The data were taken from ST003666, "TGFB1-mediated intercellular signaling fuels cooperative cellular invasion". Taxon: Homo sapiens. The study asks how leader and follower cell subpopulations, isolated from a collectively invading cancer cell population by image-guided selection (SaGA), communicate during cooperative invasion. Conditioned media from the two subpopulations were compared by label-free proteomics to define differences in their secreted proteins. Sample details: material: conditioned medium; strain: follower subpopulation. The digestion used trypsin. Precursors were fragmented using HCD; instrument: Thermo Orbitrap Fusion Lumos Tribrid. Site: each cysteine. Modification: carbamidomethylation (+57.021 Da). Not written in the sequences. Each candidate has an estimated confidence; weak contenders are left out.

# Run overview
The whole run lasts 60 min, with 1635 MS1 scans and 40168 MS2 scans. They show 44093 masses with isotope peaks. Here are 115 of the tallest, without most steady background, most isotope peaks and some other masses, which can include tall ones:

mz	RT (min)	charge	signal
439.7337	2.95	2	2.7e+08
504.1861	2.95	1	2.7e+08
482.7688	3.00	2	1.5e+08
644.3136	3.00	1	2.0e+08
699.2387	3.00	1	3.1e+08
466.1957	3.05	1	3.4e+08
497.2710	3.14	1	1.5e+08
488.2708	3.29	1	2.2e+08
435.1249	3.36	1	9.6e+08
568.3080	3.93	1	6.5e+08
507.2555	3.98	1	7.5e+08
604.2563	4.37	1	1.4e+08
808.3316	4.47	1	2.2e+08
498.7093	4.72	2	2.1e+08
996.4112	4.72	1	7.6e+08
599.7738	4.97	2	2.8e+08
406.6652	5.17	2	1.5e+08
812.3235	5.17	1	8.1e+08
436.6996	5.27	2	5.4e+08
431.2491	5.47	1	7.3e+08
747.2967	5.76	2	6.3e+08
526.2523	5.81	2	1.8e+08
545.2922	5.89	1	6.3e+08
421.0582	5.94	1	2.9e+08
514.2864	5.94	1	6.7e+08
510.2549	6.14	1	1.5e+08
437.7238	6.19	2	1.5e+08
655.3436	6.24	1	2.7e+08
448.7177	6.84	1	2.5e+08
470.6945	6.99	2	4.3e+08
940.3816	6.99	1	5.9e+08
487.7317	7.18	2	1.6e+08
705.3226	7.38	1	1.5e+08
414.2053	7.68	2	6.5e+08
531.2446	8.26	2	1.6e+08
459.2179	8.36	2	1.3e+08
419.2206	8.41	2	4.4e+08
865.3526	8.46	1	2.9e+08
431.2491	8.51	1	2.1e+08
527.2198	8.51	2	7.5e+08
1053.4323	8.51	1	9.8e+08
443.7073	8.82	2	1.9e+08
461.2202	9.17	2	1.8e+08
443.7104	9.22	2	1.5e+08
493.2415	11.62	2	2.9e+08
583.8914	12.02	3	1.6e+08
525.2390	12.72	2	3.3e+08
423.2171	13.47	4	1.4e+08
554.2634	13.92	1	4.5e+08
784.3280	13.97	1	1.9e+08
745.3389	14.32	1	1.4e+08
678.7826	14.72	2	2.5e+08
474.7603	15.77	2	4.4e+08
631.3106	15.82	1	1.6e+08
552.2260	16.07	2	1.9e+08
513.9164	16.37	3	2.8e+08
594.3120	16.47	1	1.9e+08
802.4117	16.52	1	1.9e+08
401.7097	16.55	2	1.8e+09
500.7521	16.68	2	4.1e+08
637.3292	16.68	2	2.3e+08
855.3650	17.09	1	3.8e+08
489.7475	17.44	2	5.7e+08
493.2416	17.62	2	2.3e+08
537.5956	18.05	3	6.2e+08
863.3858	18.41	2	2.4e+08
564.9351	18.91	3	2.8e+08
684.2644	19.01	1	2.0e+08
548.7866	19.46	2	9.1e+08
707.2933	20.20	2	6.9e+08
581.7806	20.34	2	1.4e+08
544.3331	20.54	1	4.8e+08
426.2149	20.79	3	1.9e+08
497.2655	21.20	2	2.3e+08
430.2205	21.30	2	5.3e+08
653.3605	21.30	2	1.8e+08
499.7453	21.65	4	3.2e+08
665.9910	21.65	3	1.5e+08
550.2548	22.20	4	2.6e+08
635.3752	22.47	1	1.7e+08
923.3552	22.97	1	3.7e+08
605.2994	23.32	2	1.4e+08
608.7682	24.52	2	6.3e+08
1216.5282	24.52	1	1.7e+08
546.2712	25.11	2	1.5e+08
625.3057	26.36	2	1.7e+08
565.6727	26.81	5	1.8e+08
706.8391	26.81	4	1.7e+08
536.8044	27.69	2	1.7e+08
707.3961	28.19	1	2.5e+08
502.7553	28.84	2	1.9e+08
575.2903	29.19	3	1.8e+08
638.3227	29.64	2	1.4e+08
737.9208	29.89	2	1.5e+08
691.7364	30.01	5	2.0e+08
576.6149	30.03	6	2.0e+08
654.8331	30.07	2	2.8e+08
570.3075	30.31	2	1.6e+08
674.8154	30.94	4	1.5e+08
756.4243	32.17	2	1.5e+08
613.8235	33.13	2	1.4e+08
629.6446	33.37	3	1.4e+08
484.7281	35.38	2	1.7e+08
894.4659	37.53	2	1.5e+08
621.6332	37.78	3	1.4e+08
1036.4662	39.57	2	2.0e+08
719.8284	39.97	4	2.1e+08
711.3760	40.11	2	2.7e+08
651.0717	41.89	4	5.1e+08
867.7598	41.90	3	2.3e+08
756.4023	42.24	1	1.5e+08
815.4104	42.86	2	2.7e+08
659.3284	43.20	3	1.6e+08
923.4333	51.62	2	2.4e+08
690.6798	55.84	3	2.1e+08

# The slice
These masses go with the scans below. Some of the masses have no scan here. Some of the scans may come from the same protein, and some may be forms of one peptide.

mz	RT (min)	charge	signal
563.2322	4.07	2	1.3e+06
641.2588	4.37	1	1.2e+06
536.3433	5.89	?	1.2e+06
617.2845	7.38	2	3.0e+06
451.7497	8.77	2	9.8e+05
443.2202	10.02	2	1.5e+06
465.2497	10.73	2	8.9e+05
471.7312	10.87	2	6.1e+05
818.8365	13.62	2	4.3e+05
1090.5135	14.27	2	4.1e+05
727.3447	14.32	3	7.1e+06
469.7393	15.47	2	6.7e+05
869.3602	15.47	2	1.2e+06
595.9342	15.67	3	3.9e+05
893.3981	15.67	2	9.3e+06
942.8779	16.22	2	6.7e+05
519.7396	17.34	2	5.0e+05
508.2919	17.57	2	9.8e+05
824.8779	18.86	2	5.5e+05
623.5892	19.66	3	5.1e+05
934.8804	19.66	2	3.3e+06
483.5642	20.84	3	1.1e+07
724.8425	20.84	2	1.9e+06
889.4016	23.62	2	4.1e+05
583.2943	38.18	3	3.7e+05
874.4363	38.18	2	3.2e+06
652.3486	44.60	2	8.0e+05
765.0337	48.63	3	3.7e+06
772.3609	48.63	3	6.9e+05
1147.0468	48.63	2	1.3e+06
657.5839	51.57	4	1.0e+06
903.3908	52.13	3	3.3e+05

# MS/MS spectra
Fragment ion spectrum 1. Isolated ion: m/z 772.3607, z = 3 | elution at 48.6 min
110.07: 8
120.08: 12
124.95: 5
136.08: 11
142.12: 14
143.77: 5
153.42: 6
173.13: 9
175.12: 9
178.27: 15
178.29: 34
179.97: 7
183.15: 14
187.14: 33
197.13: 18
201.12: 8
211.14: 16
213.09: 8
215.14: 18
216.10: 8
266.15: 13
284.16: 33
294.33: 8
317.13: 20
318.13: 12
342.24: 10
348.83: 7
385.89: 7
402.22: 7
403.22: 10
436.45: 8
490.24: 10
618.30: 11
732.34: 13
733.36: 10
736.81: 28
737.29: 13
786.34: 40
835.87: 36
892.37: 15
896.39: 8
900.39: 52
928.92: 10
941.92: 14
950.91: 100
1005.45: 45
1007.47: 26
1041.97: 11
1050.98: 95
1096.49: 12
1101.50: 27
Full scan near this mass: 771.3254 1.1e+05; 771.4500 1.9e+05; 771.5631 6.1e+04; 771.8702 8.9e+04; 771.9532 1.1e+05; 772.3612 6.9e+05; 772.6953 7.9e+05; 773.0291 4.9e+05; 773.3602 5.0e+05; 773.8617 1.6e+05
Peak labels: 175.12: y1; 490.24: y5; 618.30: y6; 732.34: y7; 892.37: y8; 1005.45: y9; 736.81: y13++; 786.34: y14++; 835.87: y15++; 900.39: y16++; 950.91: y17++; 1007.47: y18++; 1050.98: y19++; 1101.50: y20++; 215.14: b2; 941.92: y17-H2O++; 1041.97: y19-H2O++; 197.13: b2-H2O; 284.16: b3-H2O; 187.14: a2; 173.13: internal-SL-CO; 201.12: internal-SL; 317.13: internal-VCG; 403.22: internal-TSLT
Proposed sequence: ITSLTEVVCGLDLCNQGNSGR + a sodium ion in place of a proton (+21.982 Da) (site open) (fairly high)
From: Urokinase plasminogen activator surface receptor (PLAUR, Q03405)

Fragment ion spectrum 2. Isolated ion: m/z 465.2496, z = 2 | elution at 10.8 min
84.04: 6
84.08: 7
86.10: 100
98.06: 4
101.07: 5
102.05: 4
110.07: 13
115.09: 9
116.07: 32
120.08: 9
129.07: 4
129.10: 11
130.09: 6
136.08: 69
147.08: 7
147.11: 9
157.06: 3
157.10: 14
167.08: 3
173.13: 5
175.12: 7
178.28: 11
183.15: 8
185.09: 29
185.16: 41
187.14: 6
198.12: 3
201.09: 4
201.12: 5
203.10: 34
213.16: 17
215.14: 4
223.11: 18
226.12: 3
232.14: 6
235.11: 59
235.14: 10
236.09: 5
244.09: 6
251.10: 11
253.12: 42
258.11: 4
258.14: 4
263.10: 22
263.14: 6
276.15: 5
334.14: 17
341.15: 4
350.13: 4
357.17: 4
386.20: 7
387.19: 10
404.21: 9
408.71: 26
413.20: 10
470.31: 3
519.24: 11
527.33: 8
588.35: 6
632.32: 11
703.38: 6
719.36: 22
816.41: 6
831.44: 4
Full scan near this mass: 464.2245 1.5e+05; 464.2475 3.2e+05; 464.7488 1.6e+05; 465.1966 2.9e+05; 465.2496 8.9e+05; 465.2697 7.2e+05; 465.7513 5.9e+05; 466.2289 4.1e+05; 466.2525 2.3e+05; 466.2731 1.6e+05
Peak labels: 147.11: y1; 276.15: y2; 404.21: y3; 519.24: y4; 632.32: y5; 719.36: y6; 816.41: y7; 408.71: y7++; 129.10: y1-H2O; 130.09: y1-NH3; 258.14: y2-H2O; 386.20: y3-H2O; 387.19: y3-NH3; 183.15: a2; 357.17: internal-LDQ; 413.20: internal-PSLD; 84.04: imm. E-H2O; 84.08: imm. K-NH3; 86.10: imm. L/I; 101.07: imm. Q; 102.05: imm. E
Proposed sequence: IPSLDQEK (high)
From: Latent-transforming growth factor beta-binding protein 1 (LTBP1, Q14766)

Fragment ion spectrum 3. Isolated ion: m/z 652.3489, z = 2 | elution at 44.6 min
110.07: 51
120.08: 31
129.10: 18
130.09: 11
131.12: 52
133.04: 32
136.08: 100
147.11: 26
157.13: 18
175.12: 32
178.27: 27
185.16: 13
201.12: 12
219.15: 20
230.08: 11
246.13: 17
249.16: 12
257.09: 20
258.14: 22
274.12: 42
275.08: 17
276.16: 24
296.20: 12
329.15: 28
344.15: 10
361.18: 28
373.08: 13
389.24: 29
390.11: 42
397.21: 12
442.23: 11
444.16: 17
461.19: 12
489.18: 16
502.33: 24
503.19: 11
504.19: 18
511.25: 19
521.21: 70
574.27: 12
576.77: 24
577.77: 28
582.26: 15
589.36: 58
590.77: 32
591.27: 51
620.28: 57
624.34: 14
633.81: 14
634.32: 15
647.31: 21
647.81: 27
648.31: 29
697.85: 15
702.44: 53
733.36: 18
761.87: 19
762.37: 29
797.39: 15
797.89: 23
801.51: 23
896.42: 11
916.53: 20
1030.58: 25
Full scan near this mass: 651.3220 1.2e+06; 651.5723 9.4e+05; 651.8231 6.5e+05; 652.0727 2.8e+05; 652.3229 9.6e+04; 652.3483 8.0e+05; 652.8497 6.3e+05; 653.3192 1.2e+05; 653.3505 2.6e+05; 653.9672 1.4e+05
Peak labels: 147.11: y1; 276.16: y2; 389.24: y3; 502.33: y4; 589.36: y5; 702.44: y6; 801.51: y7; 916.53: y8; 1030.58: y9; 274.12: b2; 503.19: b4; 129.10: y1-H2O; 130.09: y1-NH3; 258.14: y2-H2O; 246.13: a2; 329.15: internal-NDV; 390.11: internal-CND; 442.23: internal-NDVL; 489.18: internal-CNDV; 133.04: imm. C(cam)
Proposed sequence: ICNDVLSLLEK (high)
From: 14-3-3 protein zeta/delta (YWHAZ, P63104)

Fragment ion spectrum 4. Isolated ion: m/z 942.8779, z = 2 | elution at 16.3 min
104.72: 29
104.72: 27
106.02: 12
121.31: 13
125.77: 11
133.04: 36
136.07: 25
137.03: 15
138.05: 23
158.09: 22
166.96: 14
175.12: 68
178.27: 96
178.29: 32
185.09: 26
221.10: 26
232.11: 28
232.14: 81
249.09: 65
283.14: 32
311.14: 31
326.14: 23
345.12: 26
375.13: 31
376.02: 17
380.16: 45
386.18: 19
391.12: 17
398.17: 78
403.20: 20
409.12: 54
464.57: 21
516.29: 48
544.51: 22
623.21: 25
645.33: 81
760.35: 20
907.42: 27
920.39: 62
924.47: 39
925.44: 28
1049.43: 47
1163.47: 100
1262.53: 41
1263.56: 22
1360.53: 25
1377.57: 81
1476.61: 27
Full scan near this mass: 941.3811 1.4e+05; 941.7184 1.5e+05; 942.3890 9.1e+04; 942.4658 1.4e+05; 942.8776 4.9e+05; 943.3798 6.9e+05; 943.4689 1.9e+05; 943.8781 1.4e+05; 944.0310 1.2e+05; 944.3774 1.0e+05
Peak labels: 175.12: y1; 403.20: y3; 516.29: y4; 645.33: y5; 760.35: y6; 920.39: y7; 1049.43: y8; 1163.47: y9; 1262.53: y10; 1377.57: y11; 249.09: b2; 409.12: b3; 623.21: b5; 158.09: y1-NH3; 386.18: y3-NH3; 1360.53: y11-NH3; 185.09: b2-CH4SO; 345.12: b3-CH4SO; 391.12: b3-H2O; 221.10: a2; 133.04: imm. C(cam)
Proposed sequence: M(+15.99)TCVDVNECDELNNR (high)
From: Latent-transforming growth factor beta-binding protein 1 (LTBP1, Q14766)

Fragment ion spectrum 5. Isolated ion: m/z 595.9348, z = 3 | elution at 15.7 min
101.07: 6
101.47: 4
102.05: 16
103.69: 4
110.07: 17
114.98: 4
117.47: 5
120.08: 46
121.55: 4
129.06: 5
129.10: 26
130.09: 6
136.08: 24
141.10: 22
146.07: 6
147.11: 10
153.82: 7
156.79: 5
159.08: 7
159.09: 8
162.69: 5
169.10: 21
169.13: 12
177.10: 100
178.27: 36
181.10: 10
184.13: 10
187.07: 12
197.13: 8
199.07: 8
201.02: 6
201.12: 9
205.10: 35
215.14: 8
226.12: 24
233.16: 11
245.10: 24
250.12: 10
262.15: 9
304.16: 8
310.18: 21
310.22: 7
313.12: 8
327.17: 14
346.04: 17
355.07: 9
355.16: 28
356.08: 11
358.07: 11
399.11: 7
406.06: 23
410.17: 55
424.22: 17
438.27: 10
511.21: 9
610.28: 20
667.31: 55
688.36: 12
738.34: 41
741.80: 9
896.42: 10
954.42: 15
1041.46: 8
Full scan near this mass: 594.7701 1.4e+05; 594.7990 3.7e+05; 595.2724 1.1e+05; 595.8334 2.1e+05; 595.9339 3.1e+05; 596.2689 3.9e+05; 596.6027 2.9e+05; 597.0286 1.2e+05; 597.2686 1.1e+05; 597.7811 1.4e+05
Peak labels: 147.11: y1; 310.18: y2; 424.22: y3; 610.28: y5; 667.31: y6; 738.34: y7; 954.42: y9; 205.10: b2; 304.16: b3; 129.10: y1-H2O; 130.09: y1-NH3; 177.10: a2; 101.07: internal-AG-CO; 129.06: internal-AG; 141.10: internal-PA-CO; 159.08: internal-GE-CO; 169.10: internal-PA; 169.13: internal-VP-CO; 187.07: internal-GE; 197.13: internal-VP; 226.12: internal-PAG; 355.16: internal-PAGE; 102.05: imm. E; 120.08: imm. F; 136.08: imm. Y
Proposed sequence: GFVPAGESSSEAGGENYK (high)
From: Latent-transforming growth factor beta-binding protein 1 (LTBP1, Q14766)

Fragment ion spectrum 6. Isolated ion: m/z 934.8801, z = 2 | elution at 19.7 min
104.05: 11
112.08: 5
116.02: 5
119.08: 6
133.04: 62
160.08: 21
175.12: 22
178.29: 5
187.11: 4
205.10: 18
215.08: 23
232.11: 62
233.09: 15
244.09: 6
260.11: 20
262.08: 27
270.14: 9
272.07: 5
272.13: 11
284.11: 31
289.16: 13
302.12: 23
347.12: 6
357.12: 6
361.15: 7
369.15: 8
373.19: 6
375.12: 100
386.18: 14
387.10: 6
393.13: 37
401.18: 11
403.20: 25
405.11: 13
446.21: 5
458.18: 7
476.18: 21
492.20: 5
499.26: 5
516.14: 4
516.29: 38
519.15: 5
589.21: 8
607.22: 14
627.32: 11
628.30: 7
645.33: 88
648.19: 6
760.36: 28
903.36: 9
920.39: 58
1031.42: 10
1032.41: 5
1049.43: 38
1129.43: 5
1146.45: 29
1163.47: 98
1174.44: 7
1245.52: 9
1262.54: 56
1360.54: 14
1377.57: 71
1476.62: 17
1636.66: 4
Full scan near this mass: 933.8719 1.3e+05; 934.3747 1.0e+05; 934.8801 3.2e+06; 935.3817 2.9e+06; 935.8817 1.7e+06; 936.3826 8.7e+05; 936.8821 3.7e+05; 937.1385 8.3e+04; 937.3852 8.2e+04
Relative to scan 4, this peptide measures about 16.00 Da lighter. Shared peaks include that scan's y4, y5, y6, y7, y8, y9, y10 and y11. Shifted by that mass: that scan's b2 to 233.09, b3 to 393.13, b5 to 607.22.
Peak labels: 175.12: y1; 289.16: y2; 403.20: y3; 516.29: y4; 645.33: y5; 760.36: y6; 920.39: y7; 1049.43: y8; 1163.47: y9; 1262.54: y10; 1377.57: y11; 1476.62: y12; 1636.66: y13; 233.09: b2; 393.13: b3; 492.20: b4; 607.22: b5; 272.13: y2-NH3; 386.18: y3-NH3; 499.26: y4-NH3; 627.32: y5-H2O; 628.30: y5-NH3; 903.36: y7-NH3; 1031.42: y8-H2O; 1032.41: y8-NH3; 1146.45: y9-NH3; 1245.52: y10-NH3; 1360.54: y11-NH3; 215.08: b2-H2O; 589.21: b5-H2O; 205.10: a2; 232.11: internal-CV-CO; 244.09: internal-NE; 260.11: internal-CV; 262.08: internal-TC; 361.15: internal-TCV; 387.10: internal-ECD-H2O; 405.11: internal-ECD; 476.18: internal-TCVD; 519.15: internal-NECD; 104.05: imm. M; 133.04: imm. C(cam)
Proposed sequence: MTCVDVNECDELNNR (high)
From: Latent-transforming growth factor beta-binding protein 1 (LTBP1, Q14766)

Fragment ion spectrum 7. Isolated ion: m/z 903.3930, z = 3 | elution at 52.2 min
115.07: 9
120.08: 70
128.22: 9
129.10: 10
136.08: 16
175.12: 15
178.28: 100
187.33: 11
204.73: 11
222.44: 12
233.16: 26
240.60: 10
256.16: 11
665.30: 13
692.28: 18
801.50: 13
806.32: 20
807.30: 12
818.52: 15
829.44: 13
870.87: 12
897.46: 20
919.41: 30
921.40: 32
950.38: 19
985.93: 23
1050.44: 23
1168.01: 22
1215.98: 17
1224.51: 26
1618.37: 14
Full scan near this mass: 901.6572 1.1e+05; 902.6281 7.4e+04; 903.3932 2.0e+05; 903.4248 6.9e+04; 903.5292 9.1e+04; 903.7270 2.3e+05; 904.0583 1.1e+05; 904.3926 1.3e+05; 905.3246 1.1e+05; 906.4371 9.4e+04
Peak labels: 175.12: y1; 692.28: y6; 806.32: y7; 919.41: y8; 921.40: y16++; 985.93: y17++; 1050.44: y18++; 1224.51: y21++; 1215.98: y21-NH3++; 233.16: a2; 120.08: imm. F
Proposed sequence: FLNSFEELQAEECGILNGCENGR plus a sodium ion in place of a proton (+21.982 Da), site not determined (low)
From: Latent-transforming growth factor beta-binding protein 1 (LTBP1, Q14766), if the peptide is right

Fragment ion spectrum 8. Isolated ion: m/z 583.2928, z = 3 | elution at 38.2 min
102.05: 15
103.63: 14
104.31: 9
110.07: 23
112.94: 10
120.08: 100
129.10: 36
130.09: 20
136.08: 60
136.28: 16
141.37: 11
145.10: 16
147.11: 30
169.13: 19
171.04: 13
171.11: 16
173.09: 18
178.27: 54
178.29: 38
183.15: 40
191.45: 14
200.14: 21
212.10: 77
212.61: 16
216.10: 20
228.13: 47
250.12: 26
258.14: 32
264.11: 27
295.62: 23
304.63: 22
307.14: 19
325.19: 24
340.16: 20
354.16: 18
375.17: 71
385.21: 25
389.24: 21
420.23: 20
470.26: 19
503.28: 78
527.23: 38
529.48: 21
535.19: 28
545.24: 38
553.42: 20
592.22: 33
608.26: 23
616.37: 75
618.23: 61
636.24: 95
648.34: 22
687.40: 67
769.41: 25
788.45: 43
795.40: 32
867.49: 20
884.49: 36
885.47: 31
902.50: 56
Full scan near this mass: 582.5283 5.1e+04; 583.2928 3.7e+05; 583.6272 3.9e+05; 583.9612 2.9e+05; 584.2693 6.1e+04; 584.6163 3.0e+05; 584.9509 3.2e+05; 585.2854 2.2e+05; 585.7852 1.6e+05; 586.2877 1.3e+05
Peak labels: 147.11: y1; 389.24: y3; 503.28: y4; 616.37: y5; 687.40: y6; 788.45: y7; 902.50: y8; 212.10: b2; 375.17: b3; 636.24: b5; 129.10: y1-H2O; 130.09: y1-NH3; 258.14: y2-H2O; 884.49: y8-H2O; 885.47: y8-NH3; 618.23: b5-H2O; 145.10: internal-TA-CO; 173.09: internal-TA; 200.14: internal-LN-CO; 216.10: internal-NT; 228.13: internal-LN; 325.19: internal-PLN; 470.26: internal-LNLE; 102.05: imm. E; 136.08: imm. Y
Proposed sequence: PNYCTPLNTALNLEK (high)
From: Latent-transforming growth factor beta-binding protein 1 (LTBP1, Q14766)

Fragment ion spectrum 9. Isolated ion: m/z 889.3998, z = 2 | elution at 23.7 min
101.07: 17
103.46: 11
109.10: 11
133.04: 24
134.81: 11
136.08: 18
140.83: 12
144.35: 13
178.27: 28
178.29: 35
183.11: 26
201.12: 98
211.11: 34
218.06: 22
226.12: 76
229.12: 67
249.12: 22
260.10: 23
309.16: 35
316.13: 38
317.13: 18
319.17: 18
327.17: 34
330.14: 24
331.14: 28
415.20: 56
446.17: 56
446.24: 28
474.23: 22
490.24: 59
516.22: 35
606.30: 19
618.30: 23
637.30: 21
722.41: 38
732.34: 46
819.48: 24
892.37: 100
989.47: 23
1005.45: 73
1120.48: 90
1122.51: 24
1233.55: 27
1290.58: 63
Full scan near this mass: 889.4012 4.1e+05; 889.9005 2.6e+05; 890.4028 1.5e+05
Relative to scan 1, this peptide measures about 537.28 Da lighter. Shared peaks include that scan's y5, y7, y8 and y9.
Peak labels: 319.17: y3; 490.24: y5; 732.34: y7; 892.37: y8; 1005.45: y9; 1120.48: y10; 1290.58: y12; 229.12: b2; 211.11: b2-H2O; 201.12: a2; 218.06: internal-CG; 260.10: internal-VC; 317.13: internal-VCG; 331.14: internal-CGL; 446.17: internal-CGLD; 516.22: internal-LCNQ; 101.07: imm. Q; 133.04: imm. C(cam)
Proposed sequence: EVVCGLDLCNQGNSGR (high)
From: Urokinase plasminogen activator surface receptor (PLAUR, Q03405)

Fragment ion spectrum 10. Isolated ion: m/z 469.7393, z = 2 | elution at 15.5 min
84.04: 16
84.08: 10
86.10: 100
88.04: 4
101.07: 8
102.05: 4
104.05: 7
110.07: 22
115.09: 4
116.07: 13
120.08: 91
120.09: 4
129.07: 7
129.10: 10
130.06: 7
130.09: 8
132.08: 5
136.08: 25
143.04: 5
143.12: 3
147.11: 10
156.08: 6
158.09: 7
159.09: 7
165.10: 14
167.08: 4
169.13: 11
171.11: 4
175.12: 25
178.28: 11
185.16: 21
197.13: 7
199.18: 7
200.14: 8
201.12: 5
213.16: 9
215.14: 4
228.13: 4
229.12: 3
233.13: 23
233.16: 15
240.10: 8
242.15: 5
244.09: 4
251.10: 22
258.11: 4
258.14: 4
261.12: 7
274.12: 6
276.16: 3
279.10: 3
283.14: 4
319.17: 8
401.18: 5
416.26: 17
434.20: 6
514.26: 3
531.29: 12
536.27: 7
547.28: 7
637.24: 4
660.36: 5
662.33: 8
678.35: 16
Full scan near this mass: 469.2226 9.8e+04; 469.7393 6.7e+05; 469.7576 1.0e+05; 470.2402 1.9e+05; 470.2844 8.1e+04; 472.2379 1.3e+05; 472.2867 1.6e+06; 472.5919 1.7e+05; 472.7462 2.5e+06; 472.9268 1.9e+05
Peak labels: no assignments
Proposed sequence: none found

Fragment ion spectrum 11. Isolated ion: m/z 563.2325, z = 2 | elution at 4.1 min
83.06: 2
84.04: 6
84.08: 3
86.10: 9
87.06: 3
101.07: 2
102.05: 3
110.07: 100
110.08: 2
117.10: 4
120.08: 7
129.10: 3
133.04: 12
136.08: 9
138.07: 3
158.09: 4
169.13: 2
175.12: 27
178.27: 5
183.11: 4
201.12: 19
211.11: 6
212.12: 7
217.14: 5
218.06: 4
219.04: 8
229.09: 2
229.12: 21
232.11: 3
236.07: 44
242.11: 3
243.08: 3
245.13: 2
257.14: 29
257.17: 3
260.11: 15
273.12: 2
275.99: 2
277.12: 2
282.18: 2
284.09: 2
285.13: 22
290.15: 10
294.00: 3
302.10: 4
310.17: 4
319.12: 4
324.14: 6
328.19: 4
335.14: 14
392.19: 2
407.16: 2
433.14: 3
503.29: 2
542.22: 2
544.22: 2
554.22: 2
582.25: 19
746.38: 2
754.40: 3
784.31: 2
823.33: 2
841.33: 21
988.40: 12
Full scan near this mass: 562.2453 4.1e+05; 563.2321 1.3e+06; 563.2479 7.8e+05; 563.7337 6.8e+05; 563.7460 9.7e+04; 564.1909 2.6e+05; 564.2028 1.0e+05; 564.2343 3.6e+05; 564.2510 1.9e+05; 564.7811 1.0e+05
Peak labels: 175.12: y1; 290.15: y2; 582.25: y4; 784.31: y6; 841.33: y7; 988.40: y8; 285.13: b2; 544.22: b5; 158.09: y1-NH3; 273.12: y2-NH3; 324.14: b3-H2O; 257.14: a2; 554.22: prec-H2O++; 407.16: internal-FGSD; 84.04: imm. E-H2O; 102.05: imm. E; 110.07: imm. H; 120.08: imm. F; 136.08: imm. Y
Proposed sequence: HFGSDYEDR (high)
From: Major prion protein (PRNP, P04156)

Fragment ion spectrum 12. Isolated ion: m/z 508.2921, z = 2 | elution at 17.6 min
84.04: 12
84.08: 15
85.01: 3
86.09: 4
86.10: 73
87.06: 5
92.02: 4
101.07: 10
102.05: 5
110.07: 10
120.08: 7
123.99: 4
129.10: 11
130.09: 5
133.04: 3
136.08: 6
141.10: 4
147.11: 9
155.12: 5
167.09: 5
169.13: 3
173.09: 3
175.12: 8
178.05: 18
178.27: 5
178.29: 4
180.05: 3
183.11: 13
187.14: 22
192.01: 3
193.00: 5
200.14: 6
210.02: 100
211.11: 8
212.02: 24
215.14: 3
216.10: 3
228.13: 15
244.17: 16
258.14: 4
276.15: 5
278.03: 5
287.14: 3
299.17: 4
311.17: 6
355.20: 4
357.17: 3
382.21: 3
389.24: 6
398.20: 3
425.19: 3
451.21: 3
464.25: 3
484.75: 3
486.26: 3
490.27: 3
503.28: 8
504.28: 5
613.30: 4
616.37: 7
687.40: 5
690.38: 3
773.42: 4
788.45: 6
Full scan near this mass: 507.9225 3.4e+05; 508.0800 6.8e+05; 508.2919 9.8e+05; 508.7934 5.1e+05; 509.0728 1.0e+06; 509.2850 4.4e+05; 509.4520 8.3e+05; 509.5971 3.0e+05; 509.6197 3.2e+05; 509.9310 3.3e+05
Compared with scan 8, the neutral mass is about 732.29 Da lighter. The peaks in common include scan 8's y1, y3, y4, y5, y6 and y7.
Peak labels: 147.11: y1; 276.15: y2; 389.24: y3; 503.28: y4; 616.37: y5; 687.40: y6; 788.45: y7; 228.13: b2; 129.10: y1-H2O; 130.09: y1-NH3; 258.14: y2-H2O; 211.11: b2-NH3; 311.17: b3-H2O; 382.21: b4-H2O; 200.14: a2; 287.14: internal-NTA; 299.17: internal-ALN; 357.17: internal-NLE; 84.04: imm. E-H2O; 84.08: imm. K-NH3; 86.10: imm. L/I; 87.06: imm. N; 102.05: imm. E
Proposed sequence: LNTALNLEK (high)
From: Latent-transforming growth factor beta-binding protein 1 (LTBP1, Q14766)

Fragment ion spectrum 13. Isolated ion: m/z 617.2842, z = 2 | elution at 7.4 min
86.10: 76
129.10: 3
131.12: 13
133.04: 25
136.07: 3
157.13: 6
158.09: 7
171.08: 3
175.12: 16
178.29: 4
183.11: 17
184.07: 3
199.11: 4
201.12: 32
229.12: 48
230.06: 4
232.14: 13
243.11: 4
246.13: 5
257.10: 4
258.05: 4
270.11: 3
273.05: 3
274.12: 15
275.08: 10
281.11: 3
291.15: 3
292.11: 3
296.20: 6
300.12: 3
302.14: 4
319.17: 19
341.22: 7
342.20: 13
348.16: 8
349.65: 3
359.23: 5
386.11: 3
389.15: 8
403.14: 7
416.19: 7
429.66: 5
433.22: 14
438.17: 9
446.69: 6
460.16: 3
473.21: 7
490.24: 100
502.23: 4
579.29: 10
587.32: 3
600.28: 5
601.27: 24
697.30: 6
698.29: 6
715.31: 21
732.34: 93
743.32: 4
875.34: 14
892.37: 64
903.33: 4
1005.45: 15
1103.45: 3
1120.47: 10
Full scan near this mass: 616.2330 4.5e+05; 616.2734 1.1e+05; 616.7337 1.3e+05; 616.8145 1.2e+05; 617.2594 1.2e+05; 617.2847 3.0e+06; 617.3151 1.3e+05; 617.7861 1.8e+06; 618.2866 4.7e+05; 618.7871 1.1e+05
Compared with scan 9, this peptide measures about 544.23 Da lighter. The peaks in common include that scan's y3, y5, y7, y8, y9 and y10.
Peak labels: 175.12: y1; 232.14: y2; 319.17: y3; 433.22: y4; 490.24: y5; 732.34: y7; 892.37: y8; 446.69: y8++; 1005.45: y9; 1120.47: y10; 229.12: b2; 342.20: b3; 502.23: b4; 158.09: y1-NH3; 302.14: y3-NH3; 416.19: y4-NH3; 473.21: y5-NH3; 600.28: y6-H2O; 601.27: y6-NH3; 715.31: y7-NH3; 875.34: y8-NH3; 438.17: y8-NH3++; 1103.45: y10-NH3; 201.12: a2; 243.11: internal-NQ; 246.13: internal-LC-CO; 274.12: internal-LC; 275.08: internal-CN; 389.15: internal-DLC; 403.14: internal-CNQ; 460.16: internal-CNQG; 86.10: imm. L/I; 133.04: imm. C(cam)
Proposed sequence: LDLCNQGNSGR (high)
From: Urokinase plasminogen activator surface receptor (PLAUR, Q03405)

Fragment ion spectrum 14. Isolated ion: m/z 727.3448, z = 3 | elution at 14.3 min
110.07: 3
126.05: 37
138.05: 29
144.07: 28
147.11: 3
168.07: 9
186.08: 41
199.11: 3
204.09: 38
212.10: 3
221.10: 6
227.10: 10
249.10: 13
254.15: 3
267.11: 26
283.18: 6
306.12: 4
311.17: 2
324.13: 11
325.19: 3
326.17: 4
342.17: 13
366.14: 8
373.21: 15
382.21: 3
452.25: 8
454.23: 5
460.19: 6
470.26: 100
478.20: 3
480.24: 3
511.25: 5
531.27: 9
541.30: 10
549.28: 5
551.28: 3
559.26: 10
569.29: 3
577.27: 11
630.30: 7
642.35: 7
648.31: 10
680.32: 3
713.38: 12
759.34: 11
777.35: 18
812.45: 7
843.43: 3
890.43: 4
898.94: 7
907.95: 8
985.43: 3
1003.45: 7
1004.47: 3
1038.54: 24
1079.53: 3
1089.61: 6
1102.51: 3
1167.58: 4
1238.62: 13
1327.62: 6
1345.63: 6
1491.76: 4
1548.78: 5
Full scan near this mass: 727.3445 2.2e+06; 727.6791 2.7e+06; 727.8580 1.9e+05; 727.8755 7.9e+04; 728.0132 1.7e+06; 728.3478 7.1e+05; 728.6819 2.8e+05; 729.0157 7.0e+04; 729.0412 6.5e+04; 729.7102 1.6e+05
Peak labels: 147.11: y1; 373.21: y3; 470.26: y4; 541.30: y5; 642.35: y6; 713.38: y7; 812.45: y8; 1038.54: y10; 1167.58: y11; 1238.62: y12; 1491.76: y15; 1548.78: y16; 843.43: y17++; 267.11: b2; 324.13: b3; 478.20: b5; 577.27: b6; 648.31: b7; 777.35: b8; 1003.45: b10; 1102.51: b11; 1345.63: b14; 452.25: y4-H2O; 249.10: b2-H2O; 306.12: b3-H2O; 460.19: b5-H2O; 559.26: b6-H2O; 630.30: b7-H2O; 759.34: b8-H2O; 985.43: b10-H2O; 1327.62: b14-H2O; 549.28: a6; 138.05: oxonium HexNAc fragment; 144.07: oxonium HexNAc fragment; 168.07: oxonium HexNAc-2H2O; 186.08: oxonium HexNAc-H2O; 204.09: oxonium HexNAc; 366.14: oxonium HexHexNAc; 907.95: Y0++; 199.11: internal-EP-CO; 212.10: internal-GPG; 227.10: internal-EP; 254.15: internal-PGV; 311.17: internal-GPGV; 325.19: internal-PGVA; 326.17: internal-PEV; 454.23: internal-PGVAE; 551.28: internal-PGVAEP; 569.29: internal-PEVATA; 110.07: imm. H
Proposed sequence: EHGPGVAEPEVAT(+365.13)APPEK (fairly high)
From: Latent-transforming growth factor beta-binding protein 1 (LTBP1, Q14766)

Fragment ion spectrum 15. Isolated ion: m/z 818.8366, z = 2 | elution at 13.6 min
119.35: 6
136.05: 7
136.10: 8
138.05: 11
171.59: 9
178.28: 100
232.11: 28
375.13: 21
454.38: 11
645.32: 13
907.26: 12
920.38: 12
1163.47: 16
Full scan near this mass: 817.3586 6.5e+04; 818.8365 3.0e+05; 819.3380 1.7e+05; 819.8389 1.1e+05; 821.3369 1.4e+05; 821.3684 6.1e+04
Against scan 6, this peptide measures about 232.09 Da lighter. Recurring here: scan 6's y5, y7 and y9. Moved by the same mass: scan 6's b5 to 375.13 (b3 here).
Peak labels: 645.32: y5; 920.38: y7; 1163.47: y9; 375.13: b3; 232.11: a2
Proposed sequence: CVDVNECDELNNR (fairly high)
From: Latent-transforming growth factor beta-binding protein 1 (LTBP1, Q14766)

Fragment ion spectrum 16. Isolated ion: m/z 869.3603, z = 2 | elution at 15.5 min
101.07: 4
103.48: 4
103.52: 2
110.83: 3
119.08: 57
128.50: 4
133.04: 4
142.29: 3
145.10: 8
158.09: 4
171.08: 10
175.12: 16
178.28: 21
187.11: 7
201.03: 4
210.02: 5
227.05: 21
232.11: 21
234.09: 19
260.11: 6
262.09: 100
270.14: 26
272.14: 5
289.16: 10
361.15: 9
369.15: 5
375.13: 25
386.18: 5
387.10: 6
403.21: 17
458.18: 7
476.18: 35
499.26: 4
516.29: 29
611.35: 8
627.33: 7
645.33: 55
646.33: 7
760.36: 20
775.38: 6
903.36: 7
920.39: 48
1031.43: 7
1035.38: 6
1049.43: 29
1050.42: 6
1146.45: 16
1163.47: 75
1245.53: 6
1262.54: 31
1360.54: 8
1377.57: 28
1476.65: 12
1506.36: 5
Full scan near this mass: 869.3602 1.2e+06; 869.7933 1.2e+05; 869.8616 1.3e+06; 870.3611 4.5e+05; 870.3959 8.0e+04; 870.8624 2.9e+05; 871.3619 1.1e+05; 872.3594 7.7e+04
Compared with scan 15, this peptide measures about 101.05 Da heavier. Recurring here: scan 15's y5, y7 and y9. Moved by the same mass: scan 15's b3 to 476.18 (b4 here).
Peak labels: 175.12: y1; 289.16: y2; 403.21: y3; 516.29: y4; 645.33: y5; 760.36: y6; 920.39: y7; 1049.43: y8; 1163.47: y9; 1262.54: y10; 1377.57: y11; 1476.65: y12; 262.09: b2; 361.15: b3; 476.18: b4; 158.09: y1-NH3; 272.14: y2-NH3; 386.18: y3-NH3; 499.26: y4-NH3; 627.33: y5-H2O; 903.36: y7-NH3; 1031.43: y8-H2O; 1146.45: y9-NH3; 1245.53: y10-NH3; 1360.54: y11-NH3; 234.09: a2; 232.11: internal-CV-CO; 260.11: internal-CV; 375.13: internal-CVD; 133.04: imm. C(cam)
Proposed sequence: TCVDVNECDELNNR (high)
From: Latent-transforming growth factor beta-binding protein 1 (LTBP1, Q14766)

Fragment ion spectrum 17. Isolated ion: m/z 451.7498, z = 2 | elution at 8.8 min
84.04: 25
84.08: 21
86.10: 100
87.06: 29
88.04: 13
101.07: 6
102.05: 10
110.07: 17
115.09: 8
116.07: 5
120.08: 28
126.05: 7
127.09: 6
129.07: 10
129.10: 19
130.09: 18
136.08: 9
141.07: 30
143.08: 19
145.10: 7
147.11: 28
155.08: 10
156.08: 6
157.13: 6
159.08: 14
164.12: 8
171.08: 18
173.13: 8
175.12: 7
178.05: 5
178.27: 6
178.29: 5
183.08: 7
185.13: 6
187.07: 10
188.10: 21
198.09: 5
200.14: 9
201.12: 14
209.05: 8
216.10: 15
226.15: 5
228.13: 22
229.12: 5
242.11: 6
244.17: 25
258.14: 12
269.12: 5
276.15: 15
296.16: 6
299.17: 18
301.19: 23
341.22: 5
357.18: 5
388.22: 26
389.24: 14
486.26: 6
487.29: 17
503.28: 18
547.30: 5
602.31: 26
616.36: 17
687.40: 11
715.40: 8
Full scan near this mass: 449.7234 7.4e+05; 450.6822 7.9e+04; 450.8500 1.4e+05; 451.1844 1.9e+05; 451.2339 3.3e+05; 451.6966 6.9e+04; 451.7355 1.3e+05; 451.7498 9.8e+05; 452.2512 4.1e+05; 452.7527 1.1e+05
Compared with scan 12, the neutral mass is about 113.08 Da lighter. Shared peaks include that scan's y1, y2, y3, y4, y5 and y6.
Peak labels: 147.11: y1; 276.15: y2; 389.24: y3; 503.28: y4; 616.36: y5; 687.40: y6; 216.10: b2; 129.10: y1-H2O; 130.09: y1-NH3; 258.14: y2-H2O; 486.26: y4-NH3; 198.09: b2-H2O; 269.12: b3-H2O; 87.06: a1; 188.10: a2; 299.17: internal-ALN; 341.22: internal-LNL; 357.18: internal-NLE; 84.04: imm. E-H2O; 84.08: imm. K-NH3; 86.10: imm. L/I; 102.05: imm. E
Proposed sequence: NTALNLEK (high)
From: Latent-transforming growth factor beta-binding protein 1 (LTBP1, Q14766)

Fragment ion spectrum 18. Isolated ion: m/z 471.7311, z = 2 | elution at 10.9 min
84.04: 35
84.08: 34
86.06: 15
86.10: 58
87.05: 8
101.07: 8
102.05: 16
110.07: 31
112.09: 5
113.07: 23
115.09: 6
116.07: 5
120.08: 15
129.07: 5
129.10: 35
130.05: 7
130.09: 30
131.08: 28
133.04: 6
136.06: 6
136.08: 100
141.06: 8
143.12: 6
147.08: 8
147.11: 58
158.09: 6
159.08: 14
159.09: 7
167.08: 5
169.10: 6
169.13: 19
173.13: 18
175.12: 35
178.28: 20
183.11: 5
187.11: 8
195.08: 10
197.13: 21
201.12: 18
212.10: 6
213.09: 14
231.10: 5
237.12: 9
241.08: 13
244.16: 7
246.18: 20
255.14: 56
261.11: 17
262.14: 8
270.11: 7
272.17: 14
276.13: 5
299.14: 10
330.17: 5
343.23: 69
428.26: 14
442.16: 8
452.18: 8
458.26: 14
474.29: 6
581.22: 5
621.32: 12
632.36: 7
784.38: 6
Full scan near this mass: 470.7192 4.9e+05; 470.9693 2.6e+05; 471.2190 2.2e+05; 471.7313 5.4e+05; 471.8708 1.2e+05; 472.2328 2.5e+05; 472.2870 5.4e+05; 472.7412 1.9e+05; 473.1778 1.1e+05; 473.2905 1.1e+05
Peak labels: 147.11: y1; 246.18: y2; 343.23: y3; 458.26: y4; 621.32: y5; 784.38: y6; 159.08: b2; 129.10: y1-H2O; 130.09: y1-NH3; 141.06: b2-H2O; 131.08: a2; 442.16: internal-YYD; 84.08: imm. K-NH3; 136.08: imm. Y
Proposed sequence: GTYYDPVK (high)
From: Latent-transforming growth factor beta-binding protein 1 (LTBP1, Q14766)

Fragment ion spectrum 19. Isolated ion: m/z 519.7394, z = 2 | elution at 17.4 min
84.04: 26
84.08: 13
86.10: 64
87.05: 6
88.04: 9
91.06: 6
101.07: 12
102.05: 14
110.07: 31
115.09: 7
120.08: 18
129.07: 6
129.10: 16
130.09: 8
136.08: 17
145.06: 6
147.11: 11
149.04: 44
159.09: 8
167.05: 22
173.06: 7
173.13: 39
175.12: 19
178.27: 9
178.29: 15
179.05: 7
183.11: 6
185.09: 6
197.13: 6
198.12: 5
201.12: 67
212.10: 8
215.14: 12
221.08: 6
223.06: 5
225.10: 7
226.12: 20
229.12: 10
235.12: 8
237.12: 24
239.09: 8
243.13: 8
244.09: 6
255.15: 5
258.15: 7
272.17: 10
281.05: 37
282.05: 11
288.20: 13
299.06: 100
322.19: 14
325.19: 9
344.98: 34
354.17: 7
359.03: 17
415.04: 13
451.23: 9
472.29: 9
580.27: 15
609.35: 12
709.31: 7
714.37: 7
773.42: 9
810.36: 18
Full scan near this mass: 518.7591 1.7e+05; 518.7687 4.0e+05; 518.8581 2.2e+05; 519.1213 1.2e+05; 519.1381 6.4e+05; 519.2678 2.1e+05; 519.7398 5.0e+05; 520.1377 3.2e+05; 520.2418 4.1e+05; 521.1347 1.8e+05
Peak labels: 175.12: y1; 322.19: y2; 451.23: y3; 580.27: y4; 709.31: y5; 810.36: y6; 229.12: b2; 88.04: a1; 201.12: a2; 84.04: imm. E-H2O; 86.10: imm. L/I; 102.05: imm. E; 120.08: imm. F
Proposed sequence: DLTEEEFR (fairly high)
From: Cathepsin F (CTSF, Q9UBX1)

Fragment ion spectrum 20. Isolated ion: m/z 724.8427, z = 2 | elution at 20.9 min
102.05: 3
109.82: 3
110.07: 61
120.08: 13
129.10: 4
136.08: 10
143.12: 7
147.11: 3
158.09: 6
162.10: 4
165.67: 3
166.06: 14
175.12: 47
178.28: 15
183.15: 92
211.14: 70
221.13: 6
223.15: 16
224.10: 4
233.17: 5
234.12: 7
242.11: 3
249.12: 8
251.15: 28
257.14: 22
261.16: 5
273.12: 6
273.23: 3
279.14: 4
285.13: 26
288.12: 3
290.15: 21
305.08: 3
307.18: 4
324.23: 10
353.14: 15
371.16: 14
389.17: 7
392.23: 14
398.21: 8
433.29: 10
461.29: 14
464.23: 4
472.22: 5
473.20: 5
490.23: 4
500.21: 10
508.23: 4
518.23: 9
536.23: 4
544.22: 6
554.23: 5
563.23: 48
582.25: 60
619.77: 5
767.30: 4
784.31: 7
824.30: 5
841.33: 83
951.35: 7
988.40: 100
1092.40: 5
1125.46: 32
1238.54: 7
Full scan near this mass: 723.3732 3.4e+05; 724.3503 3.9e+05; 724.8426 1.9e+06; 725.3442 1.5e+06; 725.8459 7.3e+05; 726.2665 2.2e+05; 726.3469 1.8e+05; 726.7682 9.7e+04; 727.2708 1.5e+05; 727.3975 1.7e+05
Against scan 11, this peptide measures about 323.22 Da heavier. The peaks in common include that scan's y1, y2, y4, y6, y7 and y8.
Peak labels: 175.12: y1; 290.15: y2; 582.25: y4; 784.31: y6; 841.33: y7; 988.40: y8; 1125.46: y9; 563.23: y9++; 1238.54: y10; 619.77: y10++; 211.14: b2; 324.23: b3; 461.29: b4; 158.09: y1-NH3; 273.12: y2-NH3; 824.30: y7-NH3; 554.23: y9-H2O++; 183.15: a2; 433.29: a4; 223.15: internal-IH-CO; 251.15: internal-IH; 257.14: internal-HF-CO; 285.13: internal-HF; 398.21: internal-IHF; 102.05: imm. E; 110.07: imm. H; 120.08: imm. F; 136.08: imm. Y
Proposed sequence: PIIHFGSDYEDR (high)
From: Major prion protein (PRNP, P04156)

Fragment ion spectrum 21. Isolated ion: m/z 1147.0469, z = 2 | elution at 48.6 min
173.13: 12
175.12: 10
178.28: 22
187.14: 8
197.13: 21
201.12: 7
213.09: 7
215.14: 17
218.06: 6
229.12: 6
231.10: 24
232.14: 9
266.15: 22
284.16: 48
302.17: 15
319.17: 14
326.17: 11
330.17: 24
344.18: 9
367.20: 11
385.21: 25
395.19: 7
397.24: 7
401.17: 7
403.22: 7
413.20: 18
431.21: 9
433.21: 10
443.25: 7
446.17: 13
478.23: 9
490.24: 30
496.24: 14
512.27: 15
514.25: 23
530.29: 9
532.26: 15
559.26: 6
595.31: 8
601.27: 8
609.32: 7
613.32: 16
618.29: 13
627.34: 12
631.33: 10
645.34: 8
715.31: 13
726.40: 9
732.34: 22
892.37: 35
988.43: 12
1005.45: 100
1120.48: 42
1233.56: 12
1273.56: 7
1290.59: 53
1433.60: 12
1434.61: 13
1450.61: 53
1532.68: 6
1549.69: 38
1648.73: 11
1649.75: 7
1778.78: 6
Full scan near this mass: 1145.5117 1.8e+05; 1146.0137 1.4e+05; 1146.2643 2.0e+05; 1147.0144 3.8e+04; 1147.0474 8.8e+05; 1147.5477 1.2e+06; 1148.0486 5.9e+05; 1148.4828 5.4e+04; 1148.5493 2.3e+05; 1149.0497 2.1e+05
Compared with scan 1, this peptide measures about 21.98 Da lighter. The peaks in common include that scan's b2, y1, y5, y6, y7, y8 and y9.
Peak labels: 175.12: y1; 232.14: y2; 319.17: y3; 433.21: y4; 490.24: y5; 618.29: y6; 732.34: y7; 892.37: y8; 1005.45: y9; 1120.48: y10; 1233.56: y11; 1290.59: y12; 1450.61: y13; 1549.69: y14; 215.14: b2; 302.17: b3; 645.34: b6; 601.27: y6-NH3; 715.31: y7-NH3; 988.43: y9-NH3; 1273.56: y12-NH3; 1433.60: y13-NH3; 197.13: b2-H2O; 284.16: b3-H2O; 397.24: b4-H2O; 627.34: b6-H2O; 726.40: b7-H2O; 187.14: a2; 173.13: internal-SL-CO; 201.12: internal-SL; 213.09: internal-TE-H2O; 218.06: internal-CG; 229.12: internal-EV; 231.10: internal-TE; 326.17: internal-LTE-H2O; 330.17: internal-TEV; 344.18: internal-LTE; 403.22: internal-TSLT; 431.21: internal-SLTE; 443.25: internal-LTEV; 446.17: internal-CGLD; 1434.61: y13-NH3 13C
Proposed sequence: ITSLTEVVCGLDLCNQGNSGR (high)
From: Urokinase plasminogen activator surface receptor (PLAUR, Q03405)

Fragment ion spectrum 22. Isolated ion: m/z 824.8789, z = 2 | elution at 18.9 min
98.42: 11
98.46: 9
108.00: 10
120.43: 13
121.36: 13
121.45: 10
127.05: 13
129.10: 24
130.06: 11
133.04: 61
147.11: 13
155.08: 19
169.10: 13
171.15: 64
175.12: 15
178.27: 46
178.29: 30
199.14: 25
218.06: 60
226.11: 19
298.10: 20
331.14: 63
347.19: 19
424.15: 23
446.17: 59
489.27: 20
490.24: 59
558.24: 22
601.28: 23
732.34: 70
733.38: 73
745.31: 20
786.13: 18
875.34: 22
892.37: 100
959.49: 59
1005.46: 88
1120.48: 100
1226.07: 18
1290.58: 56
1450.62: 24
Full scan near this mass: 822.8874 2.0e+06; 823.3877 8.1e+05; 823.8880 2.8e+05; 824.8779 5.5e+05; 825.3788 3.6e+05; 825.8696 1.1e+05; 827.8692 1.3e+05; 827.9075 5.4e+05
Relative to scan 9, the neutral mass is about 129.04 Da lighter. The peaks in common include scan 9's y5, y7, y8, y9, y10 and y12.
Peak labels: 175.12: y1; 490.24: y5; 732.34: y7; 892.37: y8; 1005.46: y9; 1120.48: y10; 1290.58: y12; 1450.62: y13; 199.14: b2; 875.34: y8-NH3; 171.15: a2; 218.06: internal-CG; 331.14: internal-CGL; 446.17: internal-CGLD; 133.04: imm. C(cam)
Proposed sequence: VVCGLDLCNQGNSGR (high)
From: Urokinase plasminogen activator surface receptor (PLAUR, Q03405)

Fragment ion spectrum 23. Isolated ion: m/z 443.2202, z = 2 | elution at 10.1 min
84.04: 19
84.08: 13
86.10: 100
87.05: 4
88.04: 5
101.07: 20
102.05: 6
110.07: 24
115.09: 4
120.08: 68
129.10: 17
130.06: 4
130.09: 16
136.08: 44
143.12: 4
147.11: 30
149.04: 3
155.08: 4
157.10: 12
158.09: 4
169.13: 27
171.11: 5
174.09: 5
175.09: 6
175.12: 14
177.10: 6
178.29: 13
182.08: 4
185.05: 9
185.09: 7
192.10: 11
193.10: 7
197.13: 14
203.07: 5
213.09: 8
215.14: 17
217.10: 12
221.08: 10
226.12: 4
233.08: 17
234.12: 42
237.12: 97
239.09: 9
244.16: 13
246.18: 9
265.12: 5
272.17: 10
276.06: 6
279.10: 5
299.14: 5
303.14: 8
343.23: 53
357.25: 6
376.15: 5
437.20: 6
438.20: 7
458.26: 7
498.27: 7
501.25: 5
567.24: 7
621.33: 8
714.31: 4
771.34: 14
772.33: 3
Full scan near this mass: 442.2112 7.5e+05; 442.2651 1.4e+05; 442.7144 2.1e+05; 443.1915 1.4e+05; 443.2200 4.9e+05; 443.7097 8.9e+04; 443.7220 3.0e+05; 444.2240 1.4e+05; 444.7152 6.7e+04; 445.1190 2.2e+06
Relative to scan 18, this peptide measures about 57.02 Da lighter. The peaks in common include that scan's y1, y2, y3, y4 and y5.
Peak labels: 147.11: y1; 246.18: y2; 343.23: y3; 458.26: y4; 621.33: y5; 265.12: b2; 129.10: y1-H2O; 130.09: y1-NH3; 237.12: a2; 376.15: internal-YDP; 84.08: imm. K-NH3; 88.04: imm. D; 136.08: imm. Y
Proposed sequence: TYYDPVK (high)
From: Latent-transforming growth factor beta-binding protein 1 (LTBP1, Q14766)

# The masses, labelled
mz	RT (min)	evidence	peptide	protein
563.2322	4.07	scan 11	HFGSDYEDR	PRNP
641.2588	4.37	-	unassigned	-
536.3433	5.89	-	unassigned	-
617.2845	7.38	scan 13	LDLCNQGNSGR	PLAUR
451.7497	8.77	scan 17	NTALNLEK	LTBP1
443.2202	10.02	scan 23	TYYDPVK	LTBP1
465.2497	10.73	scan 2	IPSLDQEK	LTBP1
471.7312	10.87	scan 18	GTYYDPVK	LTBP1
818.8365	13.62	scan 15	CVDVNECDELNNR	LTBP1
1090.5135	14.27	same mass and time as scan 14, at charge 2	EHGPGVAEPEVAT(+365.13)APPEK	LTBP1
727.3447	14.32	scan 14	EHGPGVAEPEVAT(+365.13)APPEK	LTBP1
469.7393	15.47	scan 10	unassigned	-
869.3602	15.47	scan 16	TCVDVNECDELNNR	LTBP1
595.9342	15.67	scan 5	GFVPAGESSSEAGGENYK	LTBP1
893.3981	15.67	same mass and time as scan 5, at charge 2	GFVPAGESSSEAGGENYK	LTBP1
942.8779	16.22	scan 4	M(+15.99)TCVDVNECDELNNR	LTBP1
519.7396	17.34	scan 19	DLTEEEFR	CTSF
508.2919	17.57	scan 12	LNTALNLEK	LTBP1
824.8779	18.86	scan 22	VVCGLDLCNQGNSGR	PLAUR
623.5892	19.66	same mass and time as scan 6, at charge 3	MTCVDVNECDELNNR	LTBP1
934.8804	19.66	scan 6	MTCVDVNECDELNNR	LTBP1
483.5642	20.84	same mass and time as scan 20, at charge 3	PIIHFGSDYEDR	PRNP
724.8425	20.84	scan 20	PIIHFGSDYEDR	PRNP
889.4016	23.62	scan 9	EVVCGLDLCNQGNSGR	PLAUR
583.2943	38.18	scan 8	PNYCTPLNTALNLEK	LTBP1
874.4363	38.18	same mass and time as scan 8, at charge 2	PNYCTPLNTALNLEK	LTBP1
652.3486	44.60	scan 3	ICNDVLSLLEK	YWHAZ
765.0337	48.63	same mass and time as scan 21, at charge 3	ITSLTEVVCGLDLCNQGNSGR	PLAUR
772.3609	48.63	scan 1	ITSLTEVVCGLDLCNQGNSGR + a sodium ion in place of a proton (+21.982 Da) (site open)	PLAUR
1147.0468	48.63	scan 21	ITSLTEVVCGLDLCNQGNSGR	PLAUR
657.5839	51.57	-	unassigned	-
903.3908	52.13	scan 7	FLNSFEELQAEECGILNGCENGR with a sodium ion in place of a proton (+21.982 Da) (unlocalised) (only a guess)	LTBP1, if the peptide is right

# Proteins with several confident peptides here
- Scans 1, 9, 13, 21 and 22: 4 peptides of Urokinase plasminogen activator surface receptor (PLAUR, Q03405). These scans cover residues 85-105 of its 335 residues.
- Scans 2, 4, 5, 6, 8, 12, 14, 15, 16, 17, 18 and 23: 11 peptides of Latent-transforming growth factor beta-binding protein 1 (LTBP1, Q14766). These scans cover residues 789-806, 808-815, 1406-1423, 1455-1462, 1658-1672 and 1702-1716 of its 1721 residues. Scan 7 may belong here too.
- Scans 11 and 20: 2 peptides of Major prion protein (PRNP, P04156). These scans cover residues 137-148 of its 253 residues.